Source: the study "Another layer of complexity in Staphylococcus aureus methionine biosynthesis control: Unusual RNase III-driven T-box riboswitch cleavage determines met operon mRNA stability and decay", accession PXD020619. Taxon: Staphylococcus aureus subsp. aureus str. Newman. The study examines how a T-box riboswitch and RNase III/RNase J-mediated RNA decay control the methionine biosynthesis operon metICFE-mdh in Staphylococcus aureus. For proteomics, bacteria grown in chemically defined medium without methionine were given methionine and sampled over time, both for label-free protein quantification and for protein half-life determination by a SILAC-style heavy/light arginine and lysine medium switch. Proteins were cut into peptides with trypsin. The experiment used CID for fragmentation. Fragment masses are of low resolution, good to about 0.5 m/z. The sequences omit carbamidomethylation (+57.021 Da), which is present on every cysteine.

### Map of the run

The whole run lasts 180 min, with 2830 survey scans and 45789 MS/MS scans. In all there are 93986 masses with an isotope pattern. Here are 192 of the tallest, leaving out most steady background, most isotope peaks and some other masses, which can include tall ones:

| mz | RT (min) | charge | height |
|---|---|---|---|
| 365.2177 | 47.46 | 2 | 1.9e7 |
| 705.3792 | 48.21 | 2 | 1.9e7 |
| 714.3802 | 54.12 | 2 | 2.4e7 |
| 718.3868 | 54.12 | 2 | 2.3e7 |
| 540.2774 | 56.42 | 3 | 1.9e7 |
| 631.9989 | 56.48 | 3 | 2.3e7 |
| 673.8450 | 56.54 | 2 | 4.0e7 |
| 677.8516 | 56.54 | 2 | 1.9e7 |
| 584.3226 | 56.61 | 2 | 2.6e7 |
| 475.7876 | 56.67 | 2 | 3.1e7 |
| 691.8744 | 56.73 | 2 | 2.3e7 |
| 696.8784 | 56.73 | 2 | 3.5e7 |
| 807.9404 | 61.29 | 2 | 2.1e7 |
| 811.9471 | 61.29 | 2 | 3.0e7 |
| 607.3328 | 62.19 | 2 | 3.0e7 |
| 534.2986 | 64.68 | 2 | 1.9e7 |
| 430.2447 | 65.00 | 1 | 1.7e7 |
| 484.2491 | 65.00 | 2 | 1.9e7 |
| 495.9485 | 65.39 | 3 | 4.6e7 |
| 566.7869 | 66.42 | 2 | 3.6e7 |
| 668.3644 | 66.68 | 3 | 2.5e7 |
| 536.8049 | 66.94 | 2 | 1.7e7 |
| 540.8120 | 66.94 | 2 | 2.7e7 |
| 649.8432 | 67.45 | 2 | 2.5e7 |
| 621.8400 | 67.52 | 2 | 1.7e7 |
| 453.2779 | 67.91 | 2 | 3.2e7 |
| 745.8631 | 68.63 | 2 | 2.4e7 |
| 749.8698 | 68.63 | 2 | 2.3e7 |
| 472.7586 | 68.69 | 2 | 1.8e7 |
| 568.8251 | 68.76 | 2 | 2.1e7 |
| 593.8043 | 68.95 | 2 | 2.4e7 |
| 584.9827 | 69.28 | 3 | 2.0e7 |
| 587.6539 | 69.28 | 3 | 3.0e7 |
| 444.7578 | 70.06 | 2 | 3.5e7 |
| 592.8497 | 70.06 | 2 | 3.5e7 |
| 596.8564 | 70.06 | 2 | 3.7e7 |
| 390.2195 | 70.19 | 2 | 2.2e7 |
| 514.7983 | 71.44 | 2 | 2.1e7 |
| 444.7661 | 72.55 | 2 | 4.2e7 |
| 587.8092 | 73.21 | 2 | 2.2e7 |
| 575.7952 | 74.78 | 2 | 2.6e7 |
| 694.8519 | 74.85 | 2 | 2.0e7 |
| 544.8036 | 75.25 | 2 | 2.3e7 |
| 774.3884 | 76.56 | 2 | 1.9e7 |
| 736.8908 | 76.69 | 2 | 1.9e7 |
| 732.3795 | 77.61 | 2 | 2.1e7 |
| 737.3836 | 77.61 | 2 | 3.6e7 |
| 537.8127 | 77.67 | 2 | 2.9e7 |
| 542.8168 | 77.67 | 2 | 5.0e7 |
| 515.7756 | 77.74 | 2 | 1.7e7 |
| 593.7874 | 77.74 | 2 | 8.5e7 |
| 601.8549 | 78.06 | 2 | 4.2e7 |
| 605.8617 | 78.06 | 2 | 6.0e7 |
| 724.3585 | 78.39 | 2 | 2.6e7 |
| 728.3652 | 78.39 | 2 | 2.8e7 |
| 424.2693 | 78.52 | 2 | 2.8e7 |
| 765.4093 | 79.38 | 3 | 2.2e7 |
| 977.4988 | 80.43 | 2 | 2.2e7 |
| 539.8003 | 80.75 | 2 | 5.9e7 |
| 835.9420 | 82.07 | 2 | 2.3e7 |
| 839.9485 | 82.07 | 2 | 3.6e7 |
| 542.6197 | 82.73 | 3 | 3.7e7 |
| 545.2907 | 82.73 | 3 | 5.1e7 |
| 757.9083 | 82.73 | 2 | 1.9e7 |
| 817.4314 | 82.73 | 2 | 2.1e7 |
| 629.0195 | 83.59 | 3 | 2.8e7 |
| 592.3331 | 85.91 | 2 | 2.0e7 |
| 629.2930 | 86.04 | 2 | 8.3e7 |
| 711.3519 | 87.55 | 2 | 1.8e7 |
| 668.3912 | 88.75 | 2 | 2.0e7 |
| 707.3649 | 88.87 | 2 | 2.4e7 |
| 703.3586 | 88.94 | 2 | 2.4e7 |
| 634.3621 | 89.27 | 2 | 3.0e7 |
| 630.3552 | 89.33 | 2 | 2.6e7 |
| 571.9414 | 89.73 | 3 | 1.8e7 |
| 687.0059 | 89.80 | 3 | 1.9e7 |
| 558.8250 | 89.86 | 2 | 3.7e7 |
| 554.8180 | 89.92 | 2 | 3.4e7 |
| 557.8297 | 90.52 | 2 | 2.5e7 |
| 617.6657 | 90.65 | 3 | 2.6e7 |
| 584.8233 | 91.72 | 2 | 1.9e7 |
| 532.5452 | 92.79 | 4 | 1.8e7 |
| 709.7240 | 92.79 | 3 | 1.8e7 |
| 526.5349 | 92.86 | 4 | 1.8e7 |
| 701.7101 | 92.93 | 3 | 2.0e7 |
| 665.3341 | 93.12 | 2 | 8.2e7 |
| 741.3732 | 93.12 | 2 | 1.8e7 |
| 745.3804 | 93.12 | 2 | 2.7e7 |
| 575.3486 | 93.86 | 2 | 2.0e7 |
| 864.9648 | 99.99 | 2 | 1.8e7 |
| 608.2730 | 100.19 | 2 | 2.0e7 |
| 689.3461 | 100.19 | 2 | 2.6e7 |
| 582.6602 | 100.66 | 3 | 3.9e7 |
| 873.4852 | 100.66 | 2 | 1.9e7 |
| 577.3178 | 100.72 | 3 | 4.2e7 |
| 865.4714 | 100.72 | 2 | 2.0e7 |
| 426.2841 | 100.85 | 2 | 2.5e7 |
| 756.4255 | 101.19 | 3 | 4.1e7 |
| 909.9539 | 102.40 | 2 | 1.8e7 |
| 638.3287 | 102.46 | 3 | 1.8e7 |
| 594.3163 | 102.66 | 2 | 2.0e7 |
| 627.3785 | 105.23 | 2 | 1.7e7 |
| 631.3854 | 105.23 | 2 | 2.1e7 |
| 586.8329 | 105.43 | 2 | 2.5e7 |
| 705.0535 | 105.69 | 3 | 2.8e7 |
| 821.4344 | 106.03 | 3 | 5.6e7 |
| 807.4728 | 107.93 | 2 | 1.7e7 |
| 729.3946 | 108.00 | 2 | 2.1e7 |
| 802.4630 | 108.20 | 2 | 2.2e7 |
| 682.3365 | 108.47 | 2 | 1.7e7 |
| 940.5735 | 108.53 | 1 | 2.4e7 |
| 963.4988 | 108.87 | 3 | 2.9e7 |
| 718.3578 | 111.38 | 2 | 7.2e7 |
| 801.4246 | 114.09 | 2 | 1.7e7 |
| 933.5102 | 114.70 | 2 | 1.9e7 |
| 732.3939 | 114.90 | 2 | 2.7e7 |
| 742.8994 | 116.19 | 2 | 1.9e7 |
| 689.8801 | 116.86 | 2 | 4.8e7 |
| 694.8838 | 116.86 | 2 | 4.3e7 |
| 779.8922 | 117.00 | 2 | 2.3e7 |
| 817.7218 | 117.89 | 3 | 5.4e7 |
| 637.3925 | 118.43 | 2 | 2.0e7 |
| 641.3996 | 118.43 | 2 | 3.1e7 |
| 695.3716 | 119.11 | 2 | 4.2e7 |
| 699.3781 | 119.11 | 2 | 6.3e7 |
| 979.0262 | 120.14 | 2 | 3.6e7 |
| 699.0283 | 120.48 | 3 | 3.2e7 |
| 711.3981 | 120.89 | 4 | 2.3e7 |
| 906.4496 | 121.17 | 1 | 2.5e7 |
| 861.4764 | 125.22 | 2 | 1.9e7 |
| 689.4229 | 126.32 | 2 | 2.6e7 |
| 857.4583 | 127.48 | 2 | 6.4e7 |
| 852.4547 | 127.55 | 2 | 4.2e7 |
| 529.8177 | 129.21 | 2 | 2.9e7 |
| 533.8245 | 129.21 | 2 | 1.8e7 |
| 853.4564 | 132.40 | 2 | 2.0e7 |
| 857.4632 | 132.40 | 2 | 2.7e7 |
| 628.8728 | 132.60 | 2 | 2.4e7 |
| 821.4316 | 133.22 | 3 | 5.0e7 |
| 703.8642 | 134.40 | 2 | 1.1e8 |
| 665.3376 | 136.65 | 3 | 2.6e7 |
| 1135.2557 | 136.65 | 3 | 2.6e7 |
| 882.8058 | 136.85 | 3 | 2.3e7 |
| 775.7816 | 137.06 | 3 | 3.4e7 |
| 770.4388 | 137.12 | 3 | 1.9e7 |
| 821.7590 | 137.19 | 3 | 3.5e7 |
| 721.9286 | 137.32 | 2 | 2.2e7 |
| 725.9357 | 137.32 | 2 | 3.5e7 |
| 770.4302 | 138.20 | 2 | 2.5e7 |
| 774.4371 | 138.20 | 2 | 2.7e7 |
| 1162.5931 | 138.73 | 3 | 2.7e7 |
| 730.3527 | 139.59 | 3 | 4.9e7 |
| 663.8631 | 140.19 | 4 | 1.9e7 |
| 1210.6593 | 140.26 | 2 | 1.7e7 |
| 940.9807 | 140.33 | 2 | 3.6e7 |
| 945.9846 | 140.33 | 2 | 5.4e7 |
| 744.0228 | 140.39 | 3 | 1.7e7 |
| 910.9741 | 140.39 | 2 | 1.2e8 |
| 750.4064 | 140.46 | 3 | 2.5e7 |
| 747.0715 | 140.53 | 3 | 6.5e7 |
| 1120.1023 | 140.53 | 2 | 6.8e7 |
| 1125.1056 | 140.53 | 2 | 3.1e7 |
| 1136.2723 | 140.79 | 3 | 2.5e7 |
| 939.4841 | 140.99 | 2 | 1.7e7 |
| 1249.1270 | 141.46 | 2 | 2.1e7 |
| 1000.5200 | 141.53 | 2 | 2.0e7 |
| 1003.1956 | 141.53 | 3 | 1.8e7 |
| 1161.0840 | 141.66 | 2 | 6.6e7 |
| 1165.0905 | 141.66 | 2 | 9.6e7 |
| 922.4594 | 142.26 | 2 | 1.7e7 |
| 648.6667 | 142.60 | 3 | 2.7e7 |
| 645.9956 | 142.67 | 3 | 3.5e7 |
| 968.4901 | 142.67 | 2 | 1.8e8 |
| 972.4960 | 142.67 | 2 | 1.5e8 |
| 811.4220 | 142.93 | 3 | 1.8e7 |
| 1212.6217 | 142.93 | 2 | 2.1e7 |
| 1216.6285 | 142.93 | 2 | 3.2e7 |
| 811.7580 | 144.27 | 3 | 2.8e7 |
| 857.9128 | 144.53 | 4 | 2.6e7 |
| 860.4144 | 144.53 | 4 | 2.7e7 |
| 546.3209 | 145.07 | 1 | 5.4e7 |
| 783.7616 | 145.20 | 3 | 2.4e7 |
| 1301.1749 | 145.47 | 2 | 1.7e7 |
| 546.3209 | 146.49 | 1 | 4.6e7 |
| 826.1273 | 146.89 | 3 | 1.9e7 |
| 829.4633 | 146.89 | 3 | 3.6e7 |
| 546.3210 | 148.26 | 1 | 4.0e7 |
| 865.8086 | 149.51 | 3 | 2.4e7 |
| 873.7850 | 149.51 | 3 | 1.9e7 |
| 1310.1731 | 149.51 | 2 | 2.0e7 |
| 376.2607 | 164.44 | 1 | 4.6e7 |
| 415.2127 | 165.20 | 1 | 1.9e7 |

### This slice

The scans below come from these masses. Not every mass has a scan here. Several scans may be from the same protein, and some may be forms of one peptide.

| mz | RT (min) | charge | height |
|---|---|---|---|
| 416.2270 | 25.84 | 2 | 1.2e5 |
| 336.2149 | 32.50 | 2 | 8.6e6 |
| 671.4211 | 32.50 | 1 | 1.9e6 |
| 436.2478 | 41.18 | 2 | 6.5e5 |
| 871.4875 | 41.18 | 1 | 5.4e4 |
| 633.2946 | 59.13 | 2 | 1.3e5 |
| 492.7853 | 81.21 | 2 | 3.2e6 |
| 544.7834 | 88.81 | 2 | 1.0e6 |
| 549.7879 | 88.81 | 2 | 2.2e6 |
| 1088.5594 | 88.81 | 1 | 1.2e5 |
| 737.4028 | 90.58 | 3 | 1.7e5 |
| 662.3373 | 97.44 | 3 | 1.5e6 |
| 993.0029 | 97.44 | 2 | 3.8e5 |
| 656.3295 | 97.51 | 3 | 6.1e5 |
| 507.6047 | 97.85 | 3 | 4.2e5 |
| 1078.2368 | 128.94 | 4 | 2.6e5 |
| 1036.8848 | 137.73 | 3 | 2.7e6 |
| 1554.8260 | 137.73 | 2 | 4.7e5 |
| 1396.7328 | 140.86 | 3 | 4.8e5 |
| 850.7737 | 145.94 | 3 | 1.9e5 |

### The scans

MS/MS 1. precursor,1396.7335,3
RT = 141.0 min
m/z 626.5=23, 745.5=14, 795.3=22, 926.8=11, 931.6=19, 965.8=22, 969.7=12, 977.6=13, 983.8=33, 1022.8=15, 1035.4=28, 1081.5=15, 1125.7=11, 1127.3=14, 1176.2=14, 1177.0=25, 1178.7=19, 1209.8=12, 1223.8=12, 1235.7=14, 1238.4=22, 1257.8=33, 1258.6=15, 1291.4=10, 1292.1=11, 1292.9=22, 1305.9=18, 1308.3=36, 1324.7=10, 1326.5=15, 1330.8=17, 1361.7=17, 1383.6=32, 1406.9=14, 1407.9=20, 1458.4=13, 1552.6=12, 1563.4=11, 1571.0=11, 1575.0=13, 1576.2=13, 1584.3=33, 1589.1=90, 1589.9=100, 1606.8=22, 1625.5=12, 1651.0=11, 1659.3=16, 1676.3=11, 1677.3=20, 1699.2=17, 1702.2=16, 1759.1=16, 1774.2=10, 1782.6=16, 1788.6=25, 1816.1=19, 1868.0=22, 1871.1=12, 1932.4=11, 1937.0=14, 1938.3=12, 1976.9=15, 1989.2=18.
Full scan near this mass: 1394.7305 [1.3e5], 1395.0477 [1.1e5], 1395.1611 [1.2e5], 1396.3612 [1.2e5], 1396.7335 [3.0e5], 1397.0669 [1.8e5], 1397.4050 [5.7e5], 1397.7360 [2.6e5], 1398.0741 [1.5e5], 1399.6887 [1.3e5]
Putative peptide: NVLGLEGAHSAELDPATPYPIIDLLPEQK[+8.0142]DIEDLGGTLR[+10.0083]
How sure: likely, 80%
Other possibilities: none close
Explained peaks:
mz,ion
626.5,y6+ or b6+
795.3,y14++
965.8,y17++ or y9-H2O+
983.8,y9+
1127.3,y20++
1178.7,b12+
1406.9,b14+
1575.0,b16+
1589.1,y14+
1589.9,y14+ M+1
1651.0,b31-H2O++

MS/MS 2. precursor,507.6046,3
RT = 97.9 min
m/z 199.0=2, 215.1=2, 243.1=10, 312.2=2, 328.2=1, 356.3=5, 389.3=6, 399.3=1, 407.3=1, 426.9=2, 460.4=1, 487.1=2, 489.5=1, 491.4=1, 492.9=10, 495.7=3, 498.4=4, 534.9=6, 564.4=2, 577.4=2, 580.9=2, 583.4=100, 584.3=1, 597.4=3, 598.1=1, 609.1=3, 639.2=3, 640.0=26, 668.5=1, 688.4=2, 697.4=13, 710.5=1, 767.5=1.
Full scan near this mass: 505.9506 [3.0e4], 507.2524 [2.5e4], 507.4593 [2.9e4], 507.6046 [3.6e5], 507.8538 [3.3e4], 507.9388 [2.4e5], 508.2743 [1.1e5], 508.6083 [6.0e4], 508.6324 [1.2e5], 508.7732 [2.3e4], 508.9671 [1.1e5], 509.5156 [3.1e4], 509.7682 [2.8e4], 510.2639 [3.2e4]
Putative peptide: none found

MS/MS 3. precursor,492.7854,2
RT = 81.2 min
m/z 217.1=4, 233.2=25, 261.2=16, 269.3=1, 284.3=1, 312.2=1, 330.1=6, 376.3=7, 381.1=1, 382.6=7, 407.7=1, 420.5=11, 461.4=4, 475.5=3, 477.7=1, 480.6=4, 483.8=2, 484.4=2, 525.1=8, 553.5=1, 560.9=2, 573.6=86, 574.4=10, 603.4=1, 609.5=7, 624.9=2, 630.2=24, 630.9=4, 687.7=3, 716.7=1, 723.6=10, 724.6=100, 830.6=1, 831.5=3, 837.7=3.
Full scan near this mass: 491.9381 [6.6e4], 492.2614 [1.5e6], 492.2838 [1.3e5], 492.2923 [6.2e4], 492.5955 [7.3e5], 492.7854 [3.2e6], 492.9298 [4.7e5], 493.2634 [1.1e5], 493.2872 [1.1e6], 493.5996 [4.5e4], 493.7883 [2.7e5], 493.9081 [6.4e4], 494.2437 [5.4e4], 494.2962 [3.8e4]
Putative peptide: FIDINLNK[+8.0142]
How sure: near certain, 99%
Other possibilities: none close
Explained peaks:
mz,ion
233.2,a2+
261.2,b2+
376.3,b3+
382.6,y3+
461.4,a4+
483.8,precursor-H2O++
603.4,b5+
609.5,y5+
724.6,y6+
830.6,b7+
837.7,y7+

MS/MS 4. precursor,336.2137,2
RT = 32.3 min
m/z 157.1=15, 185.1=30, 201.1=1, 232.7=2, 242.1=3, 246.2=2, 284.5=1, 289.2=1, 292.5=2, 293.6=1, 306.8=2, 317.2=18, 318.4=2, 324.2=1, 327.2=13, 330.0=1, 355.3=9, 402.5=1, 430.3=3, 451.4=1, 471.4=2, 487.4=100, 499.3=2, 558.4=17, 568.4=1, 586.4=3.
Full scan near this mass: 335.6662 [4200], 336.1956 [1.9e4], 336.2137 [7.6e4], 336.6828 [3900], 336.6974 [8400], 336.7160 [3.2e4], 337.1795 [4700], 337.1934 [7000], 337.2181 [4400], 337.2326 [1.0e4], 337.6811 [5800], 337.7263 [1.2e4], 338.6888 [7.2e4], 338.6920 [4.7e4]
Putative peptide: IAGIAAR
How sure: near certain, 99%
Other possibilities: none close
Explained peaks:
mz,ion
157.1,a2+ or y1-H2O+
185.1,b2+
242.1,b3+
246.2,y2+
317.2,y3+
355.3,b4+
430.3,y4+
487.4,y5+
558.4,y6+

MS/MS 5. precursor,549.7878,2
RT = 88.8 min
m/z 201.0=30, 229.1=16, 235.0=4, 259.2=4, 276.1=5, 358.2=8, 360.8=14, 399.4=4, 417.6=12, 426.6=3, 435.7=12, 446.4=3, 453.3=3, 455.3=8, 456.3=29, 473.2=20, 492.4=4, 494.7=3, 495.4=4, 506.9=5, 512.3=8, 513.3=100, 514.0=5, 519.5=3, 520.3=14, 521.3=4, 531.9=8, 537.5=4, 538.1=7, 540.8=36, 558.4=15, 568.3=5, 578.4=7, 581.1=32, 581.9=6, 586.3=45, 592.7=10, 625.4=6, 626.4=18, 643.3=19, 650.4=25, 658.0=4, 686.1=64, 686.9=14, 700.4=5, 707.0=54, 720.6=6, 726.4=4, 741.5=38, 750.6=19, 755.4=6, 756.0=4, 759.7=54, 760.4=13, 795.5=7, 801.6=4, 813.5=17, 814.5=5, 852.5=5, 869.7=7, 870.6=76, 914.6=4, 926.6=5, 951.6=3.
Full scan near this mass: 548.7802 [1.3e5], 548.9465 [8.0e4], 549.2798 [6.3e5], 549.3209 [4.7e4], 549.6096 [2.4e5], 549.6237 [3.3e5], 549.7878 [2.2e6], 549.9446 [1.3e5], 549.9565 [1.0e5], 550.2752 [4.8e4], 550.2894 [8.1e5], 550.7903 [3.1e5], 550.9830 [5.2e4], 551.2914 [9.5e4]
Putative peptide: DIEDLGGTLR[+10.0083]
How sure: near certain, 99%
Other possibilities: none close
Explained peaks:
mz,ion
201.0,a2+
229.1,b2+
358.2,b3+
399.4,y3+
435.7,y8++
455.3,b4-H2O+
456.3,y4+
473.2,b4+
492.4,y9++
495.4,y5-H2O+
513.3,y5+
540.8,precursor-H2O++
568.3,b5-H2O+
586.3,b5+
625.4,b6-H2O+
626.4,y6+
643.3,b6+
700.4,b7+
741.5,y7+
852.5,y8-H2O+
870.6,y8+
914.6,b9+

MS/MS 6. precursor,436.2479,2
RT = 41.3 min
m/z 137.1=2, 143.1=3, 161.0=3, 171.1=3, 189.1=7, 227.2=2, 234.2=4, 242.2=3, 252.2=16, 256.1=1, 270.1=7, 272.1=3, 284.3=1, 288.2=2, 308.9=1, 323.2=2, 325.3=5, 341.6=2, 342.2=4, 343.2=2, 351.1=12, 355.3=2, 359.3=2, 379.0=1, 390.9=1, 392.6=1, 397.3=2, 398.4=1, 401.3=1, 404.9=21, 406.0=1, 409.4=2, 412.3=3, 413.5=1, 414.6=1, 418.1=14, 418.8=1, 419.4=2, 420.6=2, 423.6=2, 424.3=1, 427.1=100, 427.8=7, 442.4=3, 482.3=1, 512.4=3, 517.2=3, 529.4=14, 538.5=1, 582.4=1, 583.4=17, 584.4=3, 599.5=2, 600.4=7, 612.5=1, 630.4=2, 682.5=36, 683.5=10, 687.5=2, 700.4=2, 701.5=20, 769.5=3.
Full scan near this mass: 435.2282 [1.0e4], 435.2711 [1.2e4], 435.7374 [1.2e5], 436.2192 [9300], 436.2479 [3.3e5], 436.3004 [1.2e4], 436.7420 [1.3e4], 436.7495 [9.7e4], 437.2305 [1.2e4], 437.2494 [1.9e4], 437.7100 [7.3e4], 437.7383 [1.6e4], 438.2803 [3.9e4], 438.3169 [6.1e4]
Putative peptide: GITASSLGR[+10.0083]
How sure: near certain, 99%
Other possibilities: none close
Explained peaks:
mz,ion
143.1,a2+
171.1,b2+
242.2,y2+
272.1,b3+
325.3,b4-H2O+
343.2,b4+
351.1,y7++
355.3,y3+
412.3,b5-H2O+
427.1,precursor-H2O++
442.4,y4+
512.4,y5-NH3+
517.2,b6+
529.4,y5+
583.4,y6-NH3+
584.4,y6-NH3+ M+1
600.4,y6+
701.5,y7+

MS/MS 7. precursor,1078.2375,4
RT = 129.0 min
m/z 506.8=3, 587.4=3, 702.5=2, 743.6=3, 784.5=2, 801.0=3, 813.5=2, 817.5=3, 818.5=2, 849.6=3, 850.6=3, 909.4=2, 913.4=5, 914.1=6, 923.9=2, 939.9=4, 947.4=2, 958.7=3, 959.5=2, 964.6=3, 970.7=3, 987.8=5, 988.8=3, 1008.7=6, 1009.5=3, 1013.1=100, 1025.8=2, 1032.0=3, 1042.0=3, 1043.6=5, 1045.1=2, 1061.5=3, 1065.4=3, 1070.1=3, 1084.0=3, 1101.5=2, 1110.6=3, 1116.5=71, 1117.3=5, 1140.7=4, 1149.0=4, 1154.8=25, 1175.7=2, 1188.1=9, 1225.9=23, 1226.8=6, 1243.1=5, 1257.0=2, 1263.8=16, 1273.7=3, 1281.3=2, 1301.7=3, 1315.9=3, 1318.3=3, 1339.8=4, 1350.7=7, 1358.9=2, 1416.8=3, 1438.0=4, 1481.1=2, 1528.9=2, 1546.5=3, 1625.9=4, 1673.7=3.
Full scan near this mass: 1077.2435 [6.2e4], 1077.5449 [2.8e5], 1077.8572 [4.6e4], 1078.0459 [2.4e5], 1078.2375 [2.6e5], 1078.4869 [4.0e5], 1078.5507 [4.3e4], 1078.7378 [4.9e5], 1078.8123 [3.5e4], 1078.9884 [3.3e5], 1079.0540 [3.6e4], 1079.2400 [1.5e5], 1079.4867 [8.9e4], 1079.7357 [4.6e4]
Putative peptide: FDPYLNVDPGTMSPYQHGEVFVTDDGAETDLDLGHYER[+10.0083]
How sure: very likely, 90%
Other possibilities: none close
Explained peaks:
mz,ion
784.5,y6+
849.6,b7+
947.4,b8-NH3+
964.6,b8+
1043.6,b9-H2O+
1061.5,b9+
1101.5,b10-NH3+
1116.5,y30+++
1154.8,y31+++
1225.9,y33+++
1243.1,y22++
1350.7,b12+

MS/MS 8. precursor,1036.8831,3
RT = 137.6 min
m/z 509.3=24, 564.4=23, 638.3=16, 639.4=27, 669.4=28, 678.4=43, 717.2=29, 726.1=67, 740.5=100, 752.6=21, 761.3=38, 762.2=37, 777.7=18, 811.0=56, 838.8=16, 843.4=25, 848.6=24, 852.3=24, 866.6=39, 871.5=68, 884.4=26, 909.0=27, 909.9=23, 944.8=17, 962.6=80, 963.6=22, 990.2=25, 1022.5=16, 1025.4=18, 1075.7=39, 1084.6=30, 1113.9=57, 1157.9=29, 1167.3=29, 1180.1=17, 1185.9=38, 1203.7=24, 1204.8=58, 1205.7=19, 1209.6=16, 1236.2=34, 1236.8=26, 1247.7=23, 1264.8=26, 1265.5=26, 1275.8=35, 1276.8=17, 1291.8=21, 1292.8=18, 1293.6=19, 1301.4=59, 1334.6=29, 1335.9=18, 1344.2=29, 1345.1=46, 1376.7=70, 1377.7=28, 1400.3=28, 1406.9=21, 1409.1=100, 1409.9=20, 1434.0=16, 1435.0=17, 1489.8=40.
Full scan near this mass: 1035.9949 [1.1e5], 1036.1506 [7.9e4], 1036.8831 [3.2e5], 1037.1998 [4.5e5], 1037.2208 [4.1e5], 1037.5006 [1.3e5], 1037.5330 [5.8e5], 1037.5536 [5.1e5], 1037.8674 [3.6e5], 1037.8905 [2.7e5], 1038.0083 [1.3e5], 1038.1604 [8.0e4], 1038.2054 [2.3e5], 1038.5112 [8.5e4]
Putative peptide: none found

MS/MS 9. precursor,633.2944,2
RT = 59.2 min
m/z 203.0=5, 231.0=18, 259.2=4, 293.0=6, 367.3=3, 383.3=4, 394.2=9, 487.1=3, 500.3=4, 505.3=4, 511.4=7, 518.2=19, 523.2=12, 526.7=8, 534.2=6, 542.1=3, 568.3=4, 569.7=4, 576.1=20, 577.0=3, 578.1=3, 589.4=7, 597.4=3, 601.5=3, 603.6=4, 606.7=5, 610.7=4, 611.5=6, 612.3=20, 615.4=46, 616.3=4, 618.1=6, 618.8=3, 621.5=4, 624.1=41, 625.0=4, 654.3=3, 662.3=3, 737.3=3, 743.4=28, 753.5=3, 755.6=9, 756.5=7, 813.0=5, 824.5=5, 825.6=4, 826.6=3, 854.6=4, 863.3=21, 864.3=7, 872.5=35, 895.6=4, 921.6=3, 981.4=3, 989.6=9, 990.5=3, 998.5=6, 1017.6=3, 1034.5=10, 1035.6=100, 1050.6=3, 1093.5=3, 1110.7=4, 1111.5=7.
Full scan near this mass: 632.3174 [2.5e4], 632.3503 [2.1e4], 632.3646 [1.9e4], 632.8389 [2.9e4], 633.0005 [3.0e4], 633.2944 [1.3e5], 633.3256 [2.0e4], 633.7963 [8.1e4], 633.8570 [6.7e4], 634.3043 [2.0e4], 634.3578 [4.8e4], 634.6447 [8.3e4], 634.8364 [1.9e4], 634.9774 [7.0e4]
Putative peptide: TEYEMTQDLK[+8.0142]
How sure: near certain, 99%
Other possibilities: none close
Explained peaks:
mz,ion
231.0,b2+
383.3,y3+
394.2,b3+
505.3,b4-H2O+
511.4,y4+
518.2,y8++
523.2,b4+
612.3,y5+
624.1,precursor-H2O++
654.3,b5+
737.3,b6-H2O+
743.4,y6+
872.5,y7+
981.4,b8-NH3+
998.5,b8+
1035.6,y8+
1093.5,b9-H2O+
1111.5,b9+

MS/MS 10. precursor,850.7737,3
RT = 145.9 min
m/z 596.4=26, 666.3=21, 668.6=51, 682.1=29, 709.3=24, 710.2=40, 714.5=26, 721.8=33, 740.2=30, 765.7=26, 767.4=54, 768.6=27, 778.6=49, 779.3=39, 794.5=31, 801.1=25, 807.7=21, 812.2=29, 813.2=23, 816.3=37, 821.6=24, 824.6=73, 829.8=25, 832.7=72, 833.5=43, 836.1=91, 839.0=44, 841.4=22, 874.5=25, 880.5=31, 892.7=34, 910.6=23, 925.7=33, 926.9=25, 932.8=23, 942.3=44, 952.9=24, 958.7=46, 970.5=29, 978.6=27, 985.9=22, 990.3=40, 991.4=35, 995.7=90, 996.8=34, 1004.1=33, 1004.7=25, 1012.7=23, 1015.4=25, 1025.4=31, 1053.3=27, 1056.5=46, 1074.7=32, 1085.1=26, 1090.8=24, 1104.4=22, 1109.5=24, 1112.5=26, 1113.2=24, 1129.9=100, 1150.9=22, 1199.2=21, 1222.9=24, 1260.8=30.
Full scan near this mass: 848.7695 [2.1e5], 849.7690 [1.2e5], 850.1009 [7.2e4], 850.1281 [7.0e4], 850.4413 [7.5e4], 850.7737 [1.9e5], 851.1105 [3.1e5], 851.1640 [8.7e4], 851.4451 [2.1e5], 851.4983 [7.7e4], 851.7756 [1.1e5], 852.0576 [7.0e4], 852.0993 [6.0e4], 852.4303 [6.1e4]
Putative peptide: YETQLDEWK[+8.0142]QLLDIVNNLDGK[+8.0142]
How sure: near certain, 99%
Other possibilities: none close
Explained peaks:
mz,ion
668.6,y6+
767.4,y7+
768.6,y7+ M+1
778.6,b12++
836.1,b13++
880.5,y8+
892.7,b14++
942.3,b15++
958.7,y16++
978.6,y9-NH3+
995.7,y9+
996.8,y9+ M+1
1015.4,y17++
1056.5,b17++
1129.9,y19++

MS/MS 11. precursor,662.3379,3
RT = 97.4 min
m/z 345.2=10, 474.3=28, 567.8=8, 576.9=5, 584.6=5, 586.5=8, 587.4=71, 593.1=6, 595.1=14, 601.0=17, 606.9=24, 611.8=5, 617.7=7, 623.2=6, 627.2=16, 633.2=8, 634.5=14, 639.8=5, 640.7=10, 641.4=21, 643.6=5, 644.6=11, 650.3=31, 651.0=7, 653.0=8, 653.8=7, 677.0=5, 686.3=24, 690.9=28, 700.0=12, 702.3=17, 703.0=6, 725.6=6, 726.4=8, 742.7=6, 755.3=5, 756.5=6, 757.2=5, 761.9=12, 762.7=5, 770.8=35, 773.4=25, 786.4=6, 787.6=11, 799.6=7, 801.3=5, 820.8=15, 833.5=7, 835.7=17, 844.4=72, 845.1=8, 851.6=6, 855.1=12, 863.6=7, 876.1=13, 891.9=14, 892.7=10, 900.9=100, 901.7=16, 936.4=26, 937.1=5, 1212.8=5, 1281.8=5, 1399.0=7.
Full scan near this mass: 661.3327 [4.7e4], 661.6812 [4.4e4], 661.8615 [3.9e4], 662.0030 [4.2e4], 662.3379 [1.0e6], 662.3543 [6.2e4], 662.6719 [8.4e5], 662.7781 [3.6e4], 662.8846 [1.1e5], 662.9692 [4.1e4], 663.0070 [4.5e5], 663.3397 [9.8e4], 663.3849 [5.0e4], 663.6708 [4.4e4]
Putative peptide: IALFCDINK[+8.0142]ESVIECR[+10.0083]
How sure: near certain, 99%
Other possibilities: none close
Explained peaks:
mz,ion
345.2,y2+
474.3,y3+
567.8,y9-H2O++
576.9,y9++
587.4,y4+
601.0,y14+++
606.9,b10++
633.2,y10++
641.4,b11-H2O++
650.3,b11++
686.3,y5+
690.9,y11++ or b12-H2O++
700.0,b12++
702.3,b6-H2O+
761.9,y12-H2O++
770.8,y12++
773.4,y6+
820.8,b14++
833.5,b7+
835.7,y13-H2O++
844.4,y13++
891.9,b15-H2O++ or y14-H2O++
900.9,y14++ or b15++
936.4,y15++
1212.8,b10+

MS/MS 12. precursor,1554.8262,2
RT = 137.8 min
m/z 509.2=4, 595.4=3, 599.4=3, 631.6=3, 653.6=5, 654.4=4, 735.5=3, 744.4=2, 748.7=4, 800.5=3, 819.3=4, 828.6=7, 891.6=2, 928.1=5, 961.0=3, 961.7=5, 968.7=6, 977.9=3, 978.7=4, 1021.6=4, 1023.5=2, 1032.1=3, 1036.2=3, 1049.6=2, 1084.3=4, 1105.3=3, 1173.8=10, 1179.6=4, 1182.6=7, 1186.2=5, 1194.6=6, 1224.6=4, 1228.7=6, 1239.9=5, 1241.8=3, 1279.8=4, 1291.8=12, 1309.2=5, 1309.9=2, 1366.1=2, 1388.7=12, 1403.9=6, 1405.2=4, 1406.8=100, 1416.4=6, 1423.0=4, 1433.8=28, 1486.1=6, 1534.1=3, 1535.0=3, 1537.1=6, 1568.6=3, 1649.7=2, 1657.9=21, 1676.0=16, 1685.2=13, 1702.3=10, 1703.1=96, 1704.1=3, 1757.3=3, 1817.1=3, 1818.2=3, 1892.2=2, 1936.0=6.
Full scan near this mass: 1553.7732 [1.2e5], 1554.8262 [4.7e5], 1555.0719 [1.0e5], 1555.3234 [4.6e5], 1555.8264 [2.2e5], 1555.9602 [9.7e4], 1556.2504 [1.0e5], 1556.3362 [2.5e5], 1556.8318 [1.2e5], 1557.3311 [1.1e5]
Putative peptide: NVLGLEGAHSAELDPATPYPIIDLLPEQK[+8.0142]
How sure: very likely, 90%
Other possibilities: none close
Explained peaks:
mz,ion
509.2,y4+
735.5,y6+
891.6,b9+
961.7,b10-NH3+
978.7,b10+
1021.6,a11+
1049.6,b11+
1173.8,y10+
1291.8,b13+
1388.7,b14-H2O+
1406.8,b14+
1433.8,y12+
1535.0,y13+
1657.9,b17-H2O+
1676.0,b17+
1685.2,y15-H2O+
1703.1,y15+
1704.1,y15+ M+1
1936.0,b19+

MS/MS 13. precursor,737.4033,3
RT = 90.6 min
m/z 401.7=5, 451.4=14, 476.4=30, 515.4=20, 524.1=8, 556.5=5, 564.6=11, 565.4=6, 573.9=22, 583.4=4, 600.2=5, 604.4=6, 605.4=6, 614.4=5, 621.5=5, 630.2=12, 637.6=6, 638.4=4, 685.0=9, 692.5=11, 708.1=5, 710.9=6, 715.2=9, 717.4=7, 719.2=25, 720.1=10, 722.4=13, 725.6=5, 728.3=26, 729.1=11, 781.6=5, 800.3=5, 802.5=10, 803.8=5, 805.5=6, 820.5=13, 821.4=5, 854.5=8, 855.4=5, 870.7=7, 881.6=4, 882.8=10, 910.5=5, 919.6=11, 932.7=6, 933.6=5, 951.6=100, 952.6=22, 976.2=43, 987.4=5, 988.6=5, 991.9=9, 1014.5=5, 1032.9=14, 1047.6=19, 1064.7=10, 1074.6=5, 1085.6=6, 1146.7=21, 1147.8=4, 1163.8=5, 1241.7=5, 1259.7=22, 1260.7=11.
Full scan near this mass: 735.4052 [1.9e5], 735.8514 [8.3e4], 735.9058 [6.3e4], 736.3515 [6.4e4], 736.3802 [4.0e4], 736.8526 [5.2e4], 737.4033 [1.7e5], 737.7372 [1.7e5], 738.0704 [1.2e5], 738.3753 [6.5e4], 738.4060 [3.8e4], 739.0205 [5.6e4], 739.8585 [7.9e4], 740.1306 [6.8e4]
Putative peptide: RGDYLGGTVQVIPHITNEIK
How sure: near certain, 99%
Other possibilities: none close
Explained peaks:
mz,ion
476.4,y8++
515.4,b10-H2O++
604.4,y5+
605.4,b5+
630.2,b12++
717.4,y6+
802.5,b8-H2O+
820.5,b8+
821.4,b8+ M+1
854.5,y7+
855.4,y7+ M+1
919.6,b9+
951.6,y8+
952.6,y8+ M+1
976.2,b18++
1032.9,b19++
1047.6,b10+
1064.7,y9+
1146.7,b11+
1147.8,b11+ M+1
1163.8,y10+
1241.7,b12-H2O+
1259.7,b12+
1260.7,b12+ M+1

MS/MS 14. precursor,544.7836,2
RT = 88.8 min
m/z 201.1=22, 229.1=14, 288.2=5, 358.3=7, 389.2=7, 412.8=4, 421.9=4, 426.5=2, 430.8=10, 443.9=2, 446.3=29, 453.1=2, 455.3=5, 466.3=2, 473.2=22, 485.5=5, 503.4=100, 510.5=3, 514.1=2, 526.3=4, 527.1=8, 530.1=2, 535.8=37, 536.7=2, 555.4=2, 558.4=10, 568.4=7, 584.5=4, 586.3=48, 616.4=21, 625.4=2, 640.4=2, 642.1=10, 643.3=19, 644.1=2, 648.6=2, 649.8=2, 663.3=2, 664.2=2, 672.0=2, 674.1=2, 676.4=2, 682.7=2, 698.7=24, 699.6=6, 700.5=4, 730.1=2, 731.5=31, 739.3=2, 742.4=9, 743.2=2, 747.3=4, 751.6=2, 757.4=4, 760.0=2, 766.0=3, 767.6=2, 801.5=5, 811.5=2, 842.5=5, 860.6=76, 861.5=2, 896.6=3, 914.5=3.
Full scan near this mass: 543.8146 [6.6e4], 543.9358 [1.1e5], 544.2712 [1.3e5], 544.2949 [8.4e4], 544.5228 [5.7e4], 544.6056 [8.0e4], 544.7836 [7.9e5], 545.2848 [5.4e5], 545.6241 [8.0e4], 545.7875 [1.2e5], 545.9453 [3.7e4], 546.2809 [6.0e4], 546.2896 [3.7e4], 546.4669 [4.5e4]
Against scan 5, the neutral mass is about 10.01 Da lighter. The peaks in common include that scan's b2+, b3+, b4+, b5+, b6+ and b9+. Moved by the same mass: that scan's y3+ to 389.2, y4+ to 446.3, y5+ to 503.4, y6+ to 616.4, y7+ to 731.5.
Putative peptide: DIEDLGGTLR
How sure: near certain, 99%
Other possibilities: none close
Explained peaks:
mz,ion
201.1,a2+
229.1,b2+
288.2,y2+
358.3,b3+
389.2,y3+
430.8,y8++
446.3,y4+
455.3,b4-H2O+
473.2,b4+
503.4,y5+
535.8,precursor-H2O++
558.4,a5+
568.4,b5-H2O+
586.3,b5+
616.4,y6+
625.4,b6-H2O+
643.3,b6+
731.5,y7+
801.5,b8+
842.5,y8-H2O+
860.6,y8+
861.5,y8+ M+1
896.6,b9-H2O+
914.5,b9+

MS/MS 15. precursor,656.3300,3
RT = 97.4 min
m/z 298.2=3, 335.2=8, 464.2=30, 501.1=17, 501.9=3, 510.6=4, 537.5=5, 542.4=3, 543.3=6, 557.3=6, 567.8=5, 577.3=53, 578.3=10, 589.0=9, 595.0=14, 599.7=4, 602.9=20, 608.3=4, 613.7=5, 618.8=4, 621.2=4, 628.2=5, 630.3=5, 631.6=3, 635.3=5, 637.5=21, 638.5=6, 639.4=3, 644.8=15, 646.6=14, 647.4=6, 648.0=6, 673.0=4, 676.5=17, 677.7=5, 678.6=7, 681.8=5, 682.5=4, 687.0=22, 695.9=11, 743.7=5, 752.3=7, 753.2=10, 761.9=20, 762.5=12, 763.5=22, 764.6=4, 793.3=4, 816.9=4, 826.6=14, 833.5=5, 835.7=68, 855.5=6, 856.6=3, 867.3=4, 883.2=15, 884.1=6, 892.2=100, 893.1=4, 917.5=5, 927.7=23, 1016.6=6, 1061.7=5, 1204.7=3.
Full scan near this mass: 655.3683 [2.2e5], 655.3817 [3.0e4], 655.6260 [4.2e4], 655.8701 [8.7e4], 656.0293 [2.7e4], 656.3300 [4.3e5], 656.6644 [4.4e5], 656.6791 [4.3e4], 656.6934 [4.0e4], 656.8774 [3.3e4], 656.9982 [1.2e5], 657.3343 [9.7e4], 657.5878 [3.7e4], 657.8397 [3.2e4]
Compared with scan 11, the neutral mass is about 18.02 Da lighter. Shared peaks include scan 11's b7+. Moved by the same mass, divided by the ion's charge: that scan's y9++ to 567.8, y12++ to 761.9, y13++ to 835.7, y14+++ to 595.0, y15++ to 927.7.
Putative peptide: IALFCDINKESVIECR
How sure: near certain, 99%
Other possibilities: none close
Explained peaks:
mz,ion
298.2,b3+
335.2,y2+
464.2,y3+
567.8,y9++
577.3,y4+
578.3,y4+ M+1
595.0,y14+++
602.9,b10++
637.5,b11-H2O++
646.6,b11++
676.5,y5+
677.7,y5+ M+1
681.8,y11++
687.0,b12-H2O++
695.9,b12++
761.9,y12++
763.5,y6+
764.6,y6+ M+1
816.9,b14++
826.6,y13-H2O++
833.5,b7+
835.7,y13++
883.2,y14-H2O++
892.2,y14++
927.7,y15++
1204.7,b10+

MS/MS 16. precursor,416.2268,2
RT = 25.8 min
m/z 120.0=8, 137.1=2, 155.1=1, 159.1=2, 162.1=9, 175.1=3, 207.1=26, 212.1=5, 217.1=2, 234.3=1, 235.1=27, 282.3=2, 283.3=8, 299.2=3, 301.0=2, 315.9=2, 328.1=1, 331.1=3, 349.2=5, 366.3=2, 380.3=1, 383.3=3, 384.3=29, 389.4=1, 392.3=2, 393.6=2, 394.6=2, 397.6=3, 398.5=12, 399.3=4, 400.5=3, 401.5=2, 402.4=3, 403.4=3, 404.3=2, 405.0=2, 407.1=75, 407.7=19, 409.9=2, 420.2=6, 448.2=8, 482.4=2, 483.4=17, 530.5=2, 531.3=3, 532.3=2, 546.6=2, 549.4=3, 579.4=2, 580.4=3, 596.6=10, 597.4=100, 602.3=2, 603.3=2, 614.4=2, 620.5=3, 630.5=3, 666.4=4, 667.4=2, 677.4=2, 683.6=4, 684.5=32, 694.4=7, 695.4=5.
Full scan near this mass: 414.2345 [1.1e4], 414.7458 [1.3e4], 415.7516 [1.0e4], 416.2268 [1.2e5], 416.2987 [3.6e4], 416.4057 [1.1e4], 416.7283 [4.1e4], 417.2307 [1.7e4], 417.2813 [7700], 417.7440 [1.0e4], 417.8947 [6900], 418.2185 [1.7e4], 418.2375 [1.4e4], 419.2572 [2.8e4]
Putative peptide: FSNVTAGK[+8.0142]
How sure: near certain, 99%
Other possibilities: none close
Explained peaks:
mz,ion
137.1,y1-H2O+
207.1,a2+
212.1,y2+
235.1,b2+
283.3,y3+
299.2,y6++
331.1,b3-H2O+
349.2,b3+
366.3,y4-H2O+
384.3,y4+
407.1,precursor-H2O++
448.2,b4+
483.4,y5+
531.3,b5-H2O+
549.4,b5+
580.4,y6-NH3+
597.4,y6+
602.3,b6-H2O+
666.4,y7-H2O+
684.5,y7+

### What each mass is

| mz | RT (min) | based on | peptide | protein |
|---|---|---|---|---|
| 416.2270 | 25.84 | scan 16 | FSNVTAGK[+8.0142] | pyrG |
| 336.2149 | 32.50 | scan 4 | IAGIAAR | asp23 |
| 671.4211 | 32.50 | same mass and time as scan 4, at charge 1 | IAGIAAR | asp23 |
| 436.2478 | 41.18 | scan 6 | GITASSLGR[+10.0083] | pyrG |
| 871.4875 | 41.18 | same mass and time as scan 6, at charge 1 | GITASSLGR[+10.0083] | pyrG |
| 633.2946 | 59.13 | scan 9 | TEYEMTQDLK[+8.0142] | pyrG |
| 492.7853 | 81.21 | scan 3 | FIDINLNK[+8.0142] | pyrG |
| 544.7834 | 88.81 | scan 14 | DIEDLGGTLR | pyrG |
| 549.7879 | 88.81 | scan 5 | DIEDLGGTLR[+10.0083] | pyrG |
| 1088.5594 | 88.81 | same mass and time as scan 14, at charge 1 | DIEDLGGTLR | pyrG |
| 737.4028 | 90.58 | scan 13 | RGDYLGGTVQVIPHITNEIK | pyrG |
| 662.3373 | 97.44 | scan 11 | IALFCDINK[+8.0142]ESVIECR[+10.0083] | pyrG |
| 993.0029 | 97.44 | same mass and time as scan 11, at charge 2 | IALFCDINK[+8.0142]ESVIECR[+10.0083] | pyrG |
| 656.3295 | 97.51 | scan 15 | IALFCDINKESVIECR | pyrG |
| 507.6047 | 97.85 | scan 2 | no label | - |
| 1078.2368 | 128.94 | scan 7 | FDPYLNVDPGTMSPYQHGEVFVTDDGAETDLDLGHYER[+10.0083] | pyrG |
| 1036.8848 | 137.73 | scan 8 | no label | - |
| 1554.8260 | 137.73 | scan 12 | NVLGLEGAHSAELDPATPYPIIDLLPEQK[+8.0142] | pyrG |
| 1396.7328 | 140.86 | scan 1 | NVLGLEGAHSAELDPATPYPIIDLLPEQK[+8.0142]DIEDLGGTLR[+10.0083] (uncertain) | pyrG, if the peptide is right |
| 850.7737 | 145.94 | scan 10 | YETQLDEWK[+8.0142]QLLDIVNNLDGK[+8.0142] | pyrG |

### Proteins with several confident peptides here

- Scans 3, 5, 6, 7, 9, 10, 11, 12, 13, 14, 15 and 16: 10 peptides of CTP synthase (pyrG, A6QIX1). These scans cover residues 18-26, 40-93, 104-123, 213-222, 225-240, 271-291 and 395-433 of its 536 residues. Scan 1 may belong here too.